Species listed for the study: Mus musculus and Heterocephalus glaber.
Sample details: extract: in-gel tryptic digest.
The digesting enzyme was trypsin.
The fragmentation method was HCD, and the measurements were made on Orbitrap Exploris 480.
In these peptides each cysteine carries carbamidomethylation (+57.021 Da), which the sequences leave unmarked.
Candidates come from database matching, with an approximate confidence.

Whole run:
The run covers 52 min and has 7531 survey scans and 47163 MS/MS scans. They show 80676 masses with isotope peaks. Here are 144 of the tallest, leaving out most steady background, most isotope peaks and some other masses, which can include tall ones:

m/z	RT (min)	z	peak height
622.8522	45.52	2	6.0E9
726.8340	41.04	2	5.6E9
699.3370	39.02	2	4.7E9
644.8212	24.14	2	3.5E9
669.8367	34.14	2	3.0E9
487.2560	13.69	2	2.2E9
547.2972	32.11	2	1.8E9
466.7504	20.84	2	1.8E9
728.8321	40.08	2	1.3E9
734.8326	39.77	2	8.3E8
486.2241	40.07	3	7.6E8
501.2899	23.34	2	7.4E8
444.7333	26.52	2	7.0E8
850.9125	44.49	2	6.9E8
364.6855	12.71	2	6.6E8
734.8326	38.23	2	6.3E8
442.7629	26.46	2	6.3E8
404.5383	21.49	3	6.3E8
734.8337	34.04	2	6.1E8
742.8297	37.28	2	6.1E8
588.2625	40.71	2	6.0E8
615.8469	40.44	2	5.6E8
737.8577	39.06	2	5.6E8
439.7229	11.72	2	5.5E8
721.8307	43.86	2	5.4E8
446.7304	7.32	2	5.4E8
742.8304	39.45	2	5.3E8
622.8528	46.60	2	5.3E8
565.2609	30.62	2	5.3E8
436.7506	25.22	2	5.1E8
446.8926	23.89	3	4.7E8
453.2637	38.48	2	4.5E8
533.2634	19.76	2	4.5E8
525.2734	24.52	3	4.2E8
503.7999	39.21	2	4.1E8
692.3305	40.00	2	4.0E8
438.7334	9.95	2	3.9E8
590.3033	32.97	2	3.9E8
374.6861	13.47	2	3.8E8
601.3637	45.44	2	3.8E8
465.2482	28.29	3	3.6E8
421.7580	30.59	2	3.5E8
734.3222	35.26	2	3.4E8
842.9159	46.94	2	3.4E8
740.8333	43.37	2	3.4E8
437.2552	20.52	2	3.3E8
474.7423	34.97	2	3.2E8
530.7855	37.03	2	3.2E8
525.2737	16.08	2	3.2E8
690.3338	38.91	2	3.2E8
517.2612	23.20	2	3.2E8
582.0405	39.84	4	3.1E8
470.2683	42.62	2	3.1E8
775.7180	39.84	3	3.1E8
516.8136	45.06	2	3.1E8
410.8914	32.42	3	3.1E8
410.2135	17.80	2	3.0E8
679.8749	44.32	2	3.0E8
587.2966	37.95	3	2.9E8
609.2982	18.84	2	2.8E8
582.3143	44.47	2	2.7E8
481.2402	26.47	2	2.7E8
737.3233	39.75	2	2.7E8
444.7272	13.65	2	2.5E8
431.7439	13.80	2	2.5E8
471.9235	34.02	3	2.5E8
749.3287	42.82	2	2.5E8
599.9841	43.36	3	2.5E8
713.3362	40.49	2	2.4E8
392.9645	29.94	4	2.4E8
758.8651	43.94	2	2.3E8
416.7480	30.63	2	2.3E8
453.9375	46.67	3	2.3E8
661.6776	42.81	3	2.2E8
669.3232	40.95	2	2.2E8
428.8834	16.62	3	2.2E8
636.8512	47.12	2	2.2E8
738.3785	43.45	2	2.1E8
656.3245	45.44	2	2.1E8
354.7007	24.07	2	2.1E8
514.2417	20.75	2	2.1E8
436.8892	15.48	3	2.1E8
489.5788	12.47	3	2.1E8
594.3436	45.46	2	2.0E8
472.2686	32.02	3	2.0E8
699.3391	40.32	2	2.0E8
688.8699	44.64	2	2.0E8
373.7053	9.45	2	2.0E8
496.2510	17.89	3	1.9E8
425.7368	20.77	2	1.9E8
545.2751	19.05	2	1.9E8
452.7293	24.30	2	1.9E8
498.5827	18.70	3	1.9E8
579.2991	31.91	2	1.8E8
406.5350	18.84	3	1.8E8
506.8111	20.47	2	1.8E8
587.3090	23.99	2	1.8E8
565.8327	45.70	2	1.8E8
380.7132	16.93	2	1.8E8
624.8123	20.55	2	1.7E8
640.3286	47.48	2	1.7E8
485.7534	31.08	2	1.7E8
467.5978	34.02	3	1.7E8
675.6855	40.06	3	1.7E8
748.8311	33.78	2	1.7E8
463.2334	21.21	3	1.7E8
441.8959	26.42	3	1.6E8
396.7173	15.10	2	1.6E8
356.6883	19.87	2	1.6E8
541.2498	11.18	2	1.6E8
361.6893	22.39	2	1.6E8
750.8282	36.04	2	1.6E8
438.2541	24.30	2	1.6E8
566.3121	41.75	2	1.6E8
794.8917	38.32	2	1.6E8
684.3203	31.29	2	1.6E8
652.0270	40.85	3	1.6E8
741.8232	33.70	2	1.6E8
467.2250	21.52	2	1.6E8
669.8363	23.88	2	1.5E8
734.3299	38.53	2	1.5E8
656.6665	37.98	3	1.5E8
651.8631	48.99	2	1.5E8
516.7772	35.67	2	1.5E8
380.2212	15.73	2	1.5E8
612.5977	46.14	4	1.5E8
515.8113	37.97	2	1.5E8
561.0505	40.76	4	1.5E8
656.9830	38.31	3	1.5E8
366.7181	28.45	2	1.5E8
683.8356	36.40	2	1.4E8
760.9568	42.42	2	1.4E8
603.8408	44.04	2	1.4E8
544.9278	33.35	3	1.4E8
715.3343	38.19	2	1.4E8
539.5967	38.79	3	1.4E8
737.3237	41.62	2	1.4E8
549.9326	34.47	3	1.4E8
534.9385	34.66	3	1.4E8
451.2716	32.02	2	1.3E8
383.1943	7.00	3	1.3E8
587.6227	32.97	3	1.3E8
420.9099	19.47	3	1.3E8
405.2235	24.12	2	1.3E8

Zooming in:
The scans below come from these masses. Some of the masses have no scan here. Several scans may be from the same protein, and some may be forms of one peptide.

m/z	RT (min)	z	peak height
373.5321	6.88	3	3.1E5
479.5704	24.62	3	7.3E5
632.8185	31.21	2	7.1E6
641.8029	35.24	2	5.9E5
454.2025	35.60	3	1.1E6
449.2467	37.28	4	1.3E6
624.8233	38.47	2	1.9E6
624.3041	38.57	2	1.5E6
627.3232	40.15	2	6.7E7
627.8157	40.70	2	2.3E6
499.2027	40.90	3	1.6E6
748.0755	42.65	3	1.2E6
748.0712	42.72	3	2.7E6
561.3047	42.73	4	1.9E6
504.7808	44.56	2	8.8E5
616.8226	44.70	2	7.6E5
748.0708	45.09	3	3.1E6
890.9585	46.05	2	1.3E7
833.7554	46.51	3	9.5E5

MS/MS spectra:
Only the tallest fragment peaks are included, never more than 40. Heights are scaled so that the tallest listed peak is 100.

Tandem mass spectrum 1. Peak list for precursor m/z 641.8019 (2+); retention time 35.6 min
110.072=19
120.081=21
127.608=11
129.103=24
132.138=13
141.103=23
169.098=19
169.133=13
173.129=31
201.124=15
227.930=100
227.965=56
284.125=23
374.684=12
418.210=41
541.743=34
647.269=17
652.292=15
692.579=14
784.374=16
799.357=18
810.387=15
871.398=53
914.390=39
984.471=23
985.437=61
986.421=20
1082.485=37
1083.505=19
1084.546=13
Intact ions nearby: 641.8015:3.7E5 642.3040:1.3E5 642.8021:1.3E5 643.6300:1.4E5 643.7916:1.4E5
Peak assignments: none
Match: none found

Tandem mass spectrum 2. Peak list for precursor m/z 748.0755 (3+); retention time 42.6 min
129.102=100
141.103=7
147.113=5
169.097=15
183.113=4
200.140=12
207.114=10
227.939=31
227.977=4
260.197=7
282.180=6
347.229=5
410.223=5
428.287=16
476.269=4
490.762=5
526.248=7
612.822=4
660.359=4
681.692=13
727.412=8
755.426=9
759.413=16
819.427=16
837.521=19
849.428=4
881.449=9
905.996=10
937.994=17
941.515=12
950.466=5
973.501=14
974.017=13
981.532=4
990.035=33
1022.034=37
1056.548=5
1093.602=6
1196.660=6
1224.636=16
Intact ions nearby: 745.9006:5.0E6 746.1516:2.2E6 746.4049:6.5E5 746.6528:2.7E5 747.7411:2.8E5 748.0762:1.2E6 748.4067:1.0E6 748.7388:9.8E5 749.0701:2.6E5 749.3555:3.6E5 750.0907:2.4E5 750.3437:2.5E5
Peak assignments:
* 129.10 = y1-H2O
* 147.11 = y1
* 183.11 = b2-NH3
* 200.14 = b2
* 260.20 = y2
* 282.18 = internal PAL
* 347.23 = y3
* 410.22 = y7++
* 476.27 = y4
* 526.25 = internal PALED
* 681.69 = y18+++
* 727.41 = y13-CH4SO++
* 755.43 = y7-CH4SO
* 759.41 = y13++
* 819.43 = y7
* 881.45 = y15++
* 906.00 = y16-CH4SO++
* 937.99 = y16++
* 941.52 = y17-CH4SO++
* 950.47 = y8
* 973.50 = y17++
* 990.04 = y18-CH4SO++
* 1022.03 = y18++
Match: AKPALEDLRQGLMPVM(ox)ESLK 90%
Protein: Apolipoprotein A-I (Apoa1, G5BQH5, Heterocephalus glaber)

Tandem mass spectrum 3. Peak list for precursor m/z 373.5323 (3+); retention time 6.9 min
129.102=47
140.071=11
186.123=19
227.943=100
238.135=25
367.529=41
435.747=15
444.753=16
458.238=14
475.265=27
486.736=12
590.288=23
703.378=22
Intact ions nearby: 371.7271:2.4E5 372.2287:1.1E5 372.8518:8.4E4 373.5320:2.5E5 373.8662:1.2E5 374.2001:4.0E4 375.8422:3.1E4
Peak assignments:
* 129.10 = y1-H2O
* 186.12 = internal GK
* 238.14 = y4++
* 367.53 = prec-H2O+++
* 435.75 = y8-H2O++
* 444.75 = y8++
* 458.24 = y4-NH3
* 475.27 = y4
* 486.74 = b9++
* 590.29 = y5
* 703.38 = y6
Match: ETGKLDGRDK 99%
Protein: NAD-dependent protein deacetylase (Sirt3, A0AAX6PHQ5, Heterocephalus glaber)

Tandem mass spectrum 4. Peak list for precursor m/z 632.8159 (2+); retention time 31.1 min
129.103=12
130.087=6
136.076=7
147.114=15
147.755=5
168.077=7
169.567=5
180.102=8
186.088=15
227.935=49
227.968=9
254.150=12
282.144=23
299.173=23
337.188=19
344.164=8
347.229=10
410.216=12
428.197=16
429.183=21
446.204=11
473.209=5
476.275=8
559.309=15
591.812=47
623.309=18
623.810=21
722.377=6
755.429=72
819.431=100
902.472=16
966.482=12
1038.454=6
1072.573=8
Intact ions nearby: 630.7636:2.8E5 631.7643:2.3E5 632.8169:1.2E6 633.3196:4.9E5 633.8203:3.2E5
Compared with scan 2, this peptide measures about 977.59 Da lighter. Recurring here: scan 2's y1, y3, y4, y7 and y7++.
Peak assignments:
* 129.10 = y1-H2O
* 130.09 = y1-NH3
* 147.11 = y1
* 168.08 = b2-H2O
* 186.09 = b2
* 282.14 = b3-NH3
* 299.17 = b3
* 344.16 = internal M(ox)PV
* 347.23 = y3
* 410.22 = y7++
* 428.20 = b4-H2O
* 429.18 = b4-NH3
* 446.20 = b4
* 473.21 = internal PVM(ox)E
* 476.28 = y4
* 559.31 = y5-CH4SO
* 623.31 = y5
* 623.81 = prec-H2O++
* 722.38 = y6
* 755.43 = y7-CH4SO
* 819.43 = y7
* 902.47 = y8-CH4SO
* 966.48 = y8
* 1072.57 = y10-CH4SO
Match: QGLM(ox)PVM(ox)ESLK 99%
Protein: Apolipoprotein A-I (Apoa1, G5BQH5, Heterocephalus glaber)

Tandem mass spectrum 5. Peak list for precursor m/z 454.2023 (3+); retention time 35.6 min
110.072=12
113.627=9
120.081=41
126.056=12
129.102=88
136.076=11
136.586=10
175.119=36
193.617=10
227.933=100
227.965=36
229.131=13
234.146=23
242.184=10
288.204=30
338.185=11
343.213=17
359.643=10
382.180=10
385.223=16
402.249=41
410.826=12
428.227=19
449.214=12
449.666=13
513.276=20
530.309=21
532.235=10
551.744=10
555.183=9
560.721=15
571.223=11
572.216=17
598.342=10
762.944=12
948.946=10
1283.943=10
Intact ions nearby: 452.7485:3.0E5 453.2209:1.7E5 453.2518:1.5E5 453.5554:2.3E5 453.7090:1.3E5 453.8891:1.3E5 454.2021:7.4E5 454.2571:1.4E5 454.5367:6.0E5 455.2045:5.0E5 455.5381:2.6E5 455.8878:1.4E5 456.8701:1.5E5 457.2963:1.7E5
Peak assignments: none
Match: unidentified

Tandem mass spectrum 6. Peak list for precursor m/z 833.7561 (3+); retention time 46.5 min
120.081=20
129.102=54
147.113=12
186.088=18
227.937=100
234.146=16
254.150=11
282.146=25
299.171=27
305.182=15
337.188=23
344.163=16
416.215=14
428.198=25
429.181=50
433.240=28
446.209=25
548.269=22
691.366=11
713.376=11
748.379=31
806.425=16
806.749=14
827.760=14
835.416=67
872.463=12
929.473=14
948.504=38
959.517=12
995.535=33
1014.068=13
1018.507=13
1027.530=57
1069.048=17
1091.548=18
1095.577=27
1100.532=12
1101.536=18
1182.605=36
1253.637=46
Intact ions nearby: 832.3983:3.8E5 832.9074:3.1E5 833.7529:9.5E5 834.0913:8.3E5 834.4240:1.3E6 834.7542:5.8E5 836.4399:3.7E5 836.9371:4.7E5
Relative to scan 4, this peptide measures about 1234.63 Da heavier. The peaks in common include that scan's b2, b3, b4 and y1. Moved by the same mass, divided by the ion's charge: scan 4's y7++ to 1027.53 (y19++ here).
Peak assignments:
* 120.08 = immonium F
* 129.10 = y1-H2O
* 147.11 = y1
* 186.09 = b2
* 234.15 = y2
* 282.15 = b3-NH3
* 299.17 = b3
* 305.18 = y3
* 344.16 = internal M(ox)PV
* 416.22 = y4-NH3
* 428.20 = b4-H2O
* 429.18 = b4-NH3
* 433.24 = y4
* 446.21 = b4
* 548.27 = y5
* 691.37 = y13++
* 748.38 = y7
* 827.76 = prec-H2O+++
* 835.42 = y8
* 929.47 = y17++
* 948.50 = y9
* 995.54 = y19-CH4SO++
* 1027.53 = y19++
* 1095.58 = y10
* 1182.61 = y11
* 1253.64 = y12
Match: QGLM(ox)PVM(ox)ESLKASFLSSIDQASK 99%
Protein: Apolipoprotein A-I (Apoa1, G5BQH5, Heterocephalus glaber)

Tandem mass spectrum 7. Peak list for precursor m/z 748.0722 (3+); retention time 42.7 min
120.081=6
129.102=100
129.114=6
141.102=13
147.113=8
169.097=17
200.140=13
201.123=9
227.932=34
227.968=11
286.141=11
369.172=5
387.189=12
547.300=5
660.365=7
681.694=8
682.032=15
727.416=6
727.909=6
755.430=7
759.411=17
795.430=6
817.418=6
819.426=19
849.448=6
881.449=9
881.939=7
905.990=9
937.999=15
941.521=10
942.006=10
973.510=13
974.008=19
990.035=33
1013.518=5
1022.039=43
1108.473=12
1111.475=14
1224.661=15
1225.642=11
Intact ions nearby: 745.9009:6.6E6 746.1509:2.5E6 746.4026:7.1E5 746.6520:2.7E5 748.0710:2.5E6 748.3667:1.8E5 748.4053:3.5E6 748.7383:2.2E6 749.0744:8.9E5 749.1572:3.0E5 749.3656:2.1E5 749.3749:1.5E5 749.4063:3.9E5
Same precursor as scan 2 and at about the same time. Shared peaks include scan 2's y1, y7, y13++, y15++, y16++, y17++, y18++ and y18+++.
Peak assignments:
* 129.10 = y1-H2O
* 129.11 = immonium R
* 147.11 = y1
* 200.14 = b2
* 681.69 = y18+++
* 682.03 = y18+++ iso1
* 727.42 = y13-CH4SO++
* 755.43 = y7-CH4SO
* 759.41 = y13++
* 819.43 = y7
* 849.45 = y15-CH4SO++
* 881.45 = y15++
* 905.99 = y16-CH4SO++
* 938.00 = y16++
* 973.51 = y17++
* 974.01 = y17++ iso1
* 990.04 = y18-CH4SO++
* 1013.52 = y18-NH3++
* 1022.04 = y18++
Match: AKPALEDLRQGLMPVM(ox)ESLK 85%
Protein: Apolipoprotein A-I (Apoa1, G5BQH5, Heterocephalus glaber)

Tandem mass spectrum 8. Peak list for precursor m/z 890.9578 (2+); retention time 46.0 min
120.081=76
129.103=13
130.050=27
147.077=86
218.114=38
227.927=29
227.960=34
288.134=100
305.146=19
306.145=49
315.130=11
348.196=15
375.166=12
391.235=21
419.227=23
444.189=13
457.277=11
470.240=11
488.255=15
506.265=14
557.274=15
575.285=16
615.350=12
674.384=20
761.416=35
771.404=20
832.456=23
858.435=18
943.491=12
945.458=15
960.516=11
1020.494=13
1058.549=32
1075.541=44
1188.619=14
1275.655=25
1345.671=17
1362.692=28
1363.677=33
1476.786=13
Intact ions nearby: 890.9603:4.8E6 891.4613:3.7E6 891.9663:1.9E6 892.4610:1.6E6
Peak assignments:
* 120.08 = immonium F
* 130.05 = y1-NH3
* 147.08 = y1
* 218.11 = y2
* 288.13 = b3-H2O
* 305.15 = y3
* 306.15 = b3
* 315.13 = internal DQA
* 391.24 = a4
* 419.23 = b4
* 457.28 = internal SKQL
* 488.26 = b5-H2O
* 506.27 = b5
* 575.29 = b6-H2O
* 674.38 = y6
* 761.42 = y7
* 832.46 = y8
* 943.49 = y9-NH3
* 960.52 = y9
* 1020.49 = b10
* 1075.54 = y10
* 1188.62 = y11
* 1275.66 = y12
* 1345.67 = b13-H2O
* 1362.69 = y13
* 1363.68 = b13
* 1476.79 = b14
Match: ASFLSSIDQASKQLSAQ 99%
Protein: Apolipoprotein A-I (Apoa1, G5BQH5, Heterocephalus glaber)

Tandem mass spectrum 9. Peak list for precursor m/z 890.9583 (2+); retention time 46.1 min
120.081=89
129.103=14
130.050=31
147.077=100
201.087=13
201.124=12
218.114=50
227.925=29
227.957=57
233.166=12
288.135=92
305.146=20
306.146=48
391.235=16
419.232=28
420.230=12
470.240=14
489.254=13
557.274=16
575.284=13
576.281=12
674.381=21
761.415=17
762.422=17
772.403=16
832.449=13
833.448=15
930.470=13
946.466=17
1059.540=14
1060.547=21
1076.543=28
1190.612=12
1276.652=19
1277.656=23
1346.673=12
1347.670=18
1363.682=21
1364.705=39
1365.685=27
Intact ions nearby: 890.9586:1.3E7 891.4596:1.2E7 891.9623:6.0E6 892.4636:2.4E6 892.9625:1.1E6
The same precursor as scan 8 and at about the same time. The peaks in common include that scan's b4, b13, y1, y2, y3, y6, y7 and y8.
Peak assignments:
* 120.08 = immonium F
* 130.05 = y1-NH3
* 147.08 = y1
* 201.09 = y2-NH3
* 201.12 = internal LS
* 218.11 = y2
* 288.14 = b3-H2O
* 305.15 = y3
* 306.15 = b3
* 391.24 = a4
* 419.23 = b4
* 575.28 = b6-H2O
* 674.38 = y6
* 761.42 = y7
* 832.45 = y8
* 1346.67 = b13-NH3
* 1347.67 = b13-NH3 iso1
* 1363.68 = b13
Match: ASFLSSIDQASKQLSAQ 99%
Protein: Apolipoprotein A-I (Apoa1, G5BQH5, Heterocephalus glaber)

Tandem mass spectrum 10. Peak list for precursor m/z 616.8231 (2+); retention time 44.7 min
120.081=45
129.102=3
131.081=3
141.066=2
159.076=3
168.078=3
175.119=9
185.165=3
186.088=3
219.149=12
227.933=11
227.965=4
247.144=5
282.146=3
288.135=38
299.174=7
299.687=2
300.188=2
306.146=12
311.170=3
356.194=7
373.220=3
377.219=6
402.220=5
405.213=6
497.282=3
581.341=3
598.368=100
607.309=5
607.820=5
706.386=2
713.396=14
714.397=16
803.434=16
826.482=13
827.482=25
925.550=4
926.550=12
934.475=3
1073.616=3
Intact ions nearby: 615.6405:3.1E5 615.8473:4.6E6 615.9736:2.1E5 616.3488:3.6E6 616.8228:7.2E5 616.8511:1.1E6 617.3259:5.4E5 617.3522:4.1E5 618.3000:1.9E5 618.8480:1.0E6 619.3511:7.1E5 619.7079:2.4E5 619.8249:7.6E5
Compared with scan 4, this peptide measures about 31.99 Da lighter. The peaks in common include scan 4's b2 and b3. Shifted by that mass: that scan's y8 to 934.48.
Peak assignments:
* 129.10 = y1-H2O
* 168.08 = b2-H2O
* 186.09 = b2
* 282.15 = b3-NH3
* 299.17 = b3
* 402.22 = y7++
* 607.31 = y5
* 607.82 = prec-H2O++
* 706.39 = y6
* 803.43 = y7
* 934.48 = y8
Match: QGLMPVMESLK 90%
Protein: Apolipoprotein A-I (Apoa1, G5BQH5, Heterocephalus glaber)

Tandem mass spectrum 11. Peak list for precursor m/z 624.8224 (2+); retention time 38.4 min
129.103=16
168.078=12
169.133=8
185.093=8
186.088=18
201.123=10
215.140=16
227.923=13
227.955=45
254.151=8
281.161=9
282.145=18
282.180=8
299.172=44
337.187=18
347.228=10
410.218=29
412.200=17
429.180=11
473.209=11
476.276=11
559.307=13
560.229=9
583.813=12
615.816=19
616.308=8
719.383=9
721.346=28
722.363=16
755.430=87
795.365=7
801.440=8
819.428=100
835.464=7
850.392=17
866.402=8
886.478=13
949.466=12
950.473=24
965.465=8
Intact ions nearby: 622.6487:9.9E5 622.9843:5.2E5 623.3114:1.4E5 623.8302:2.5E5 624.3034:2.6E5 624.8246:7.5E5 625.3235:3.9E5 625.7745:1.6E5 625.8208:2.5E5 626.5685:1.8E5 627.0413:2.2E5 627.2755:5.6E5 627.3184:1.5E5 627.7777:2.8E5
Compared with scan 4, this peptide measures about 15.99 Da lighter. The peaks in common include scan 4's b2, b3, y3, y4, y6, y7 and y7++. Moved by the same mass: scan 4's y8 to 950.47.
Peak assignments:
* 129.10 = y1-H2O
* 168.08 = b2-H2O
* 186.09 = b2
* 201.12 = internal SL
* 281.16 = b3-H2O
* 282.15 = b3-NH3
* 299.17 = b3
* 347.23 = y3
* 410.22 = y7++
* 412.20 = b4-H2O
* 473.21 = internal PVM(ox)E
* 476.28 = y4
* 559.31 = y5-CH4SO
* 615.82 = prec-H2O++
* 616.31 = prec-NH3++
* 722.36 = y6
* 755.43 = y7-CH4SO
* 819.43 = y7
* 886.48 = y8-CH4SO
* 950.47 = y8
Match: QGLMPVM(ox)ESLK 99%
Protein: Apolipoprotein A-I (Apoa1, G5BQH5, Heterocephalus glaber)

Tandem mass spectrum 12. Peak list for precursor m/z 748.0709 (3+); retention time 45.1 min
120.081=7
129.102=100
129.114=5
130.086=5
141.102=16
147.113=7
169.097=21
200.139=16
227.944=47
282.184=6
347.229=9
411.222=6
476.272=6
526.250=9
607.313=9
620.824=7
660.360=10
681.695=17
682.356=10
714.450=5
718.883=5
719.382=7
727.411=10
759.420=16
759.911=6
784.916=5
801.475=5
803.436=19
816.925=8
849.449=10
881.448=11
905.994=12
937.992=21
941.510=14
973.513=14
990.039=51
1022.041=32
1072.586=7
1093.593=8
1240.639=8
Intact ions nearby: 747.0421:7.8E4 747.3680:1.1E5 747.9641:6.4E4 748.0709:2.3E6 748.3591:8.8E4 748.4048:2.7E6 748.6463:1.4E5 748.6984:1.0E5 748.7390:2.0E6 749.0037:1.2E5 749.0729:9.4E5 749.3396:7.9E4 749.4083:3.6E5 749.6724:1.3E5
Same precursor as scan 7, but 2 min later. A modification may sit on another residue here, which would move the fragments between the two sites. Recurring here: scan 7's b2, y1, y13++, y15++, y16++, y17++, y18++ and y18+++.
Peak assignments:
* 129.10 = y1-H2O
* 129.11 = immonium R
* 130.09 = y1-NH3
* 147.11 = y1
* 200.14 = b2
* 282.18 = internal PAL
* 347.23 = y3
* 411.22 = b8-NH3++
* 476.27 = y4
* 526.25 = internal PALED
* 607.31 = y5
* 681.70 = y18+++
* 727.41 = y13-CH4SO++
* 759.42 = y13++
* 759.91 = b14-H2O++
* 803.44 = y7
* 816.93 = y14++
* 849.45 = y15-CH4SO++
* 881.45 = y15++
* 905.99 = y16-CH4SO++
* 937.99 = y16++
* 941.51 = y17-CH4SO++
* 973.51 = y17++
* 990.04 = y18-CH4SO++
* 1022.04 = y18++
Match: AKPALEDLRQGLM(ox)PVMESLK 99%
Protein: Apolipoprotein A-I (Apoa1, G5BQH5, Heterocephalus glaber)

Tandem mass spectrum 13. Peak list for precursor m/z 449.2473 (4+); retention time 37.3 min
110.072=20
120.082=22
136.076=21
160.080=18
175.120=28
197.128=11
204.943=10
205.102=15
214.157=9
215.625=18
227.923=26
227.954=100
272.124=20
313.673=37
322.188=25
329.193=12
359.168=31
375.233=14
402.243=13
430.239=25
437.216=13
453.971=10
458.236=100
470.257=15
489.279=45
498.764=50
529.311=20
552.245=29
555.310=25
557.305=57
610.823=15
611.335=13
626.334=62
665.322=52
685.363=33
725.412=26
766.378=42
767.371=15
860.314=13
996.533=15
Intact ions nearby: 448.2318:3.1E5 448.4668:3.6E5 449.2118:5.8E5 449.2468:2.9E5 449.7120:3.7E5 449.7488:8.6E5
Peak assignments:
* 110.07 = immonium H
* 175.12 = y1
* 272.12 = internal GDV
* 313.67 = y5++
* 359.17 = b3
* 402.24 = y3
* 430.24 = a4
* 458.24 = b4
* 470.26 = y8++
* 489.28 = y4
* 498.76 = y9++
* 529.31 = a5
* 555.31 = y10++
* 557.31 = b5
* 610.82 = y11-NH3++
* 626.33 = y5
* 685.36 = b6
* 725.41 = y6
* 996.53 = y9
Match: SRDVVQLGDVVHSVQR 99%
Protein: NAD-dependent protein deacetylase (Sirt3, A0AAX6PHQ5, Heterocephalus glaber)

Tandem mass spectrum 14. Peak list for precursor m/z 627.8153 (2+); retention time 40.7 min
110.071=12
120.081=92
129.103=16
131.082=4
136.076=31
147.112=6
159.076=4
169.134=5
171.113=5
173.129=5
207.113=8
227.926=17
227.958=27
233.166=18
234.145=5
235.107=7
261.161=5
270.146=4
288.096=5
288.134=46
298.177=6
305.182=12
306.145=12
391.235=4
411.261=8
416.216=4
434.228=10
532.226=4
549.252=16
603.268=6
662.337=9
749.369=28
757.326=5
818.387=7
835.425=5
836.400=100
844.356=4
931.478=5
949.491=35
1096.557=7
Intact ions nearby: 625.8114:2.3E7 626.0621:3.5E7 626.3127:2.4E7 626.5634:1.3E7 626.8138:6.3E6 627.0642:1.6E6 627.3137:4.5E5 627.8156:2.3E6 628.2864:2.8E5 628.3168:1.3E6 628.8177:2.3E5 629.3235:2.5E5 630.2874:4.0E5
Against scan 8, this peptide measures about 526.29 Da lighter. Shared peaks include that scan's b3. Shifted by that mass: scan 8's y9 to 434.23 (y4 here), y10 to 549.25 (y5 here), y11 to 662.34 (y6 here), y12 to 749.37 (y7 here), y13 to 836.40 (y8 here).
Peak assignments:
* 120.08 = immonium F
* 129.10 = y1-H2O
* 131.08 = a2
* 147.11 = y1
* 159.08 = b2
* 207.11 = internal SF-CO
* 233.17 = internal FL-CO
* 234.15 = y2
* 235.11 = internal SF
* 261.16 = internal FL
* 288.13 = b3-H2O
* 305.18 = y3
* 306.15 = b3
* 416.22 = y4-H2O
* 434.23 = y4
* 532.23 = y5-NH3
* 549.25 = y5
* 662.34 = y6
* 749.37 = y7
* 818.39 = y8-H2O
* 836.40 = y8
* 931.48 = y9-H2O
* 949.49 = y9
* 1096.56 = y10
Match: ASFLSSIDQ(deam)ASK 99%
Protein: Apolipoprotein A-I (Apoa1, G5BQH5, Heterocephalus glaber)

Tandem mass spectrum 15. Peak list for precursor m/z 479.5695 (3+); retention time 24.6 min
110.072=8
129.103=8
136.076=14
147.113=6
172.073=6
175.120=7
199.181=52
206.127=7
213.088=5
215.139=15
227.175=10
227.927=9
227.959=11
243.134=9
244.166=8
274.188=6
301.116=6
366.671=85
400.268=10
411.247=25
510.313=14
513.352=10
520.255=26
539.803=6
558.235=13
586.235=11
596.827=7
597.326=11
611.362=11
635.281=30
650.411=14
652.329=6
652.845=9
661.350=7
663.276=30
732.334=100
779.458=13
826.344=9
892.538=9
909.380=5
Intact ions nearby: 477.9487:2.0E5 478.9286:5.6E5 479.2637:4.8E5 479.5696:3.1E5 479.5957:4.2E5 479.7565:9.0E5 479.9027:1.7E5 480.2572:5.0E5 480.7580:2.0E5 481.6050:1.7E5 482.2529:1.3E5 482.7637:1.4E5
Peak assignments:
* 110.07 = immonium H
* 136.08 = immonium Y
* 175.12 = y1
* 206.13 = y3++
* 274.19 = y2
* 411.25 = y3
* 510.31 = y4
* 611.36 = y5
* 635.28 = a5
* 663.28 = b5
* 826.34 = b6
* 909.38 = b7-H2O
Match: FRDEDYTVHVR 99%
Protein: Ephrin-A1 (EFNA1, G5BDE6, Heterocephalus glaber)
Probable co-eluting peptide: LENGELEHIRPK [z=3] - y1 147.11, b2 243.13, y2 244.17, y3 400.27, y4 513.35, y5 650.41, y6 779.46, y7 892.54

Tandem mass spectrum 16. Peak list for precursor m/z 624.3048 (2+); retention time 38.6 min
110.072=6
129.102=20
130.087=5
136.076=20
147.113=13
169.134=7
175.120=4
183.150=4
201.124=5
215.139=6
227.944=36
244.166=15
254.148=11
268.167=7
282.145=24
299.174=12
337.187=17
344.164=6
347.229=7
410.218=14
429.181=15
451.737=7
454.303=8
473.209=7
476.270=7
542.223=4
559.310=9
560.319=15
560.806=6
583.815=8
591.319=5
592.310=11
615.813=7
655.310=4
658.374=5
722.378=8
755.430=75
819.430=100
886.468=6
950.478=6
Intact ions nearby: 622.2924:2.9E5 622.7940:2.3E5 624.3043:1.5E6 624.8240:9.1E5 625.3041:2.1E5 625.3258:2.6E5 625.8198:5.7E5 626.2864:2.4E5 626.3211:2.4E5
Against scan 11, the neutral mass is about 1.04 Da lighter. The peaks in common include that scan's y3, y4, y6, y7 and y7++.
Peak assignments:
* 129.10 = y1-H2O
* 130.09 = y1-NH3
* 147.11 = y1
* 254.15 = a3
* 282.15 = b3
* 344.16 = internal M(ox)PV
* 347.23 = y3
* 410.22 = y7++
* 429.18 = b4
* 473.21 = internal PVM(ox)E
* 476.27 = y4
* 559.31 = y5-CH4SO
* 592.31 = prec-CH4SO++
* 658.37 = y6-CH4SO
* 722.38 = y6
* 755.43 = y7-CH4SO
* 819.43 = y7
Match: (pyro)-QGLM(ox)PVM(ox)ESLK 99%
Protein: Apolipoprotein A-I (Apoa1, G5BQH5, Heterocephalus glaber)

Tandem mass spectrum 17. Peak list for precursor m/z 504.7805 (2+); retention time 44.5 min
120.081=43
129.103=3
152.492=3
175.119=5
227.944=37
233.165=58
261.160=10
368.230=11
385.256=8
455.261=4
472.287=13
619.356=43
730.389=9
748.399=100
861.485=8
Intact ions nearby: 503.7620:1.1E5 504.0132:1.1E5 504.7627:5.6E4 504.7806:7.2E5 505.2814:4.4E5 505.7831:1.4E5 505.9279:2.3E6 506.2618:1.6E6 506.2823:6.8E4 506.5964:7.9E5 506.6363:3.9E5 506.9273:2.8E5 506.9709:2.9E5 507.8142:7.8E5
Peak assignments:
* 120.08 = immonium F
* 175.12 = y1
* 233.17 = a2
* 261.16 = b2
* 368.23 = y3-NH3
* 385.26 = y3
* 455.26 = y4-NH3
* 472.29 = y4
* 619.36 = y5
* 730.39 = y6-H2O
* 748.40 = y6
* 861.49 = y7
Match: FIEFSPLR 99%
Protein: N-acetylgalactosamine kinase (GALK2, A0A0P6K8W4, Heterocephalus glaber)

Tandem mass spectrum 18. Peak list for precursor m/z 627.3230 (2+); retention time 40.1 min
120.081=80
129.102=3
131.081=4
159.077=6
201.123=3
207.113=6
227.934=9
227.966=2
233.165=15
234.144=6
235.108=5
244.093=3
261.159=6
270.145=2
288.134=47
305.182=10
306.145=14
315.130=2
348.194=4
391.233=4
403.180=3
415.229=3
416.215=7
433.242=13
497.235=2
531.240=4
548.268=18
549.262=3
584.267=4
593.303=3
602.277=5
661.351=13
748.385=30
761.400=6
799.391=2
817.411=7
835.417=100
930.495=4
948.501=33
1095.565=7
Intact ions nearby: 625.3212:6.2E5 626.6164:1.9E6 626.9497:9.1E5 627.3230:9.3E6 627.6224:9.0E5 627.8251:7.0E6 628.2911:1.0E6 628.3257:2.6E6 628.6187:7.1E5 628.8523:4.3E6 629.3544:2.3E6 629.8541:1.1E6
Against scan 14, the neutral mass is about 0.98 Da lighter. Recurring here: that scan's b2, b3, y2 and y3. Moved by the same mass: that scan's y4 to 433.24, y5 to 548.27, y6 to 661.35, y7 to 748.39, y8 to 835.42.
Peak assignments:
* 120.08 = immonium F
* 129.10 = y1-H2O
* 131.08 = a2
* 159.08 = b2
* 201.12 = internal LS
* 207.11 = internal SF-CO
* 233.17 = internal FL-CO
* 234.14 = y2
* 235.11 = internal SF
* 244.09 = internal DQ
* 261.16 = internal FL
* 288.13 = b3-H2O
* 305.18 = y3
* 306.15 = b3
* 315.13 = internal DQA
* 348.19 = internal SFL
* 403.18 = internal SSID
* 415.23 = y4-H2O
* 416.22 = y4-NH3
* 433.24 = y4
* 531.24 = y5-NH3
* 548.27 = y5
* 661.35 = y6
* 748.39 = y7
* 817.41 = y8-H2O
* 835.42 = y8
* 930.50 = y9-H2O
* 948.50 = y9
* 1095.57 = y10
Match: ASFLSSIDQASK 99%
Protein: Apolipoprotein A-I (Apoa1, G5BQH5, Heterocephalus glaber)

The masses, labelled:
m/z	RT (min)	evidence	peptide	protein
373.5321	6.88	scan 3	ETGKLDGRDK	Sirt3
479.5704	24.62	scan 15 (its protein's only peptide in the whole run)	FRDEDYTVHVR	EFNA1 (rests on one peptide)
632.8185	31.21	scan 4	QGLM(ox)PVM(ox)ESLK	Apoa1
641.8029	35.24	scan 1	unassigned	-
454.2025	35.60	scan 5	unassigned	-
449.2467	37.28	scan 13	SRDVVQLGDVVHSVQR	Sirt3
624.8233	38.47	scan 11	QGLMPVM(ox)ESLK	Apoa1
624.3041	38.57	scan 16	(pyro)-QGLM(ox)PVM(ox)ESLK	Apoa1
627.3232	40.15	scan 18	ASFLSSIDQASK	Apoa1
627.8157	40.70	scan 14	ASFLSSIDQ(deam)ASK	Apoa1
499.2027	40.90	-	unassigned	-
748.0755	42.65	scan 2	AKPALEDLRQGLMPVM(ox)ESLK	Apoa1
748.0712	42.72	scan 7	AKPALEDLRQGLMPVM(ox)ESLK	Apoa1
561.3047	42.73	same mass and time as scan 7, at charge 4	AKPALEDLRQGLMPVM(ox)ESLK	Apoa1
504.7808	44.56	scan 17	FIEFSPLR	GALK2
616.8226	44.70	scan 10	QGLMPVMESLK	Apoa1
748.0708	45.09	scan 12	AKPALEDLRQGLM(ox)PVMESLK	Apoa1
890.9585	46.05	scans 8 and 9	ASFLSSIDQASKQLSAQ	Apoa1
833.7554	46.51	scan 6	QGLM(ox)PVM(ox)ESLKASFLSSIDQASK	Apoa1

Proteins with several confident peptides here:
- Scans 2, 4, 6, 7, 8, 9, 10, 11, 12, 14, 16 and 18: 5 peptides of Apolipoprotein A-I (Apoa1, G5BQH5, Heterocephalus glaber). These scans cover residues 228-264 of its 264 residues.
- Scans 3 and 13: 2 peptides of NAD-dependent protein deacetylase (Sirt3, A0AAX6PHQ5, Heterocephalus glaber). These scans cover residues 287-302 and 320-329 of its 329 residues.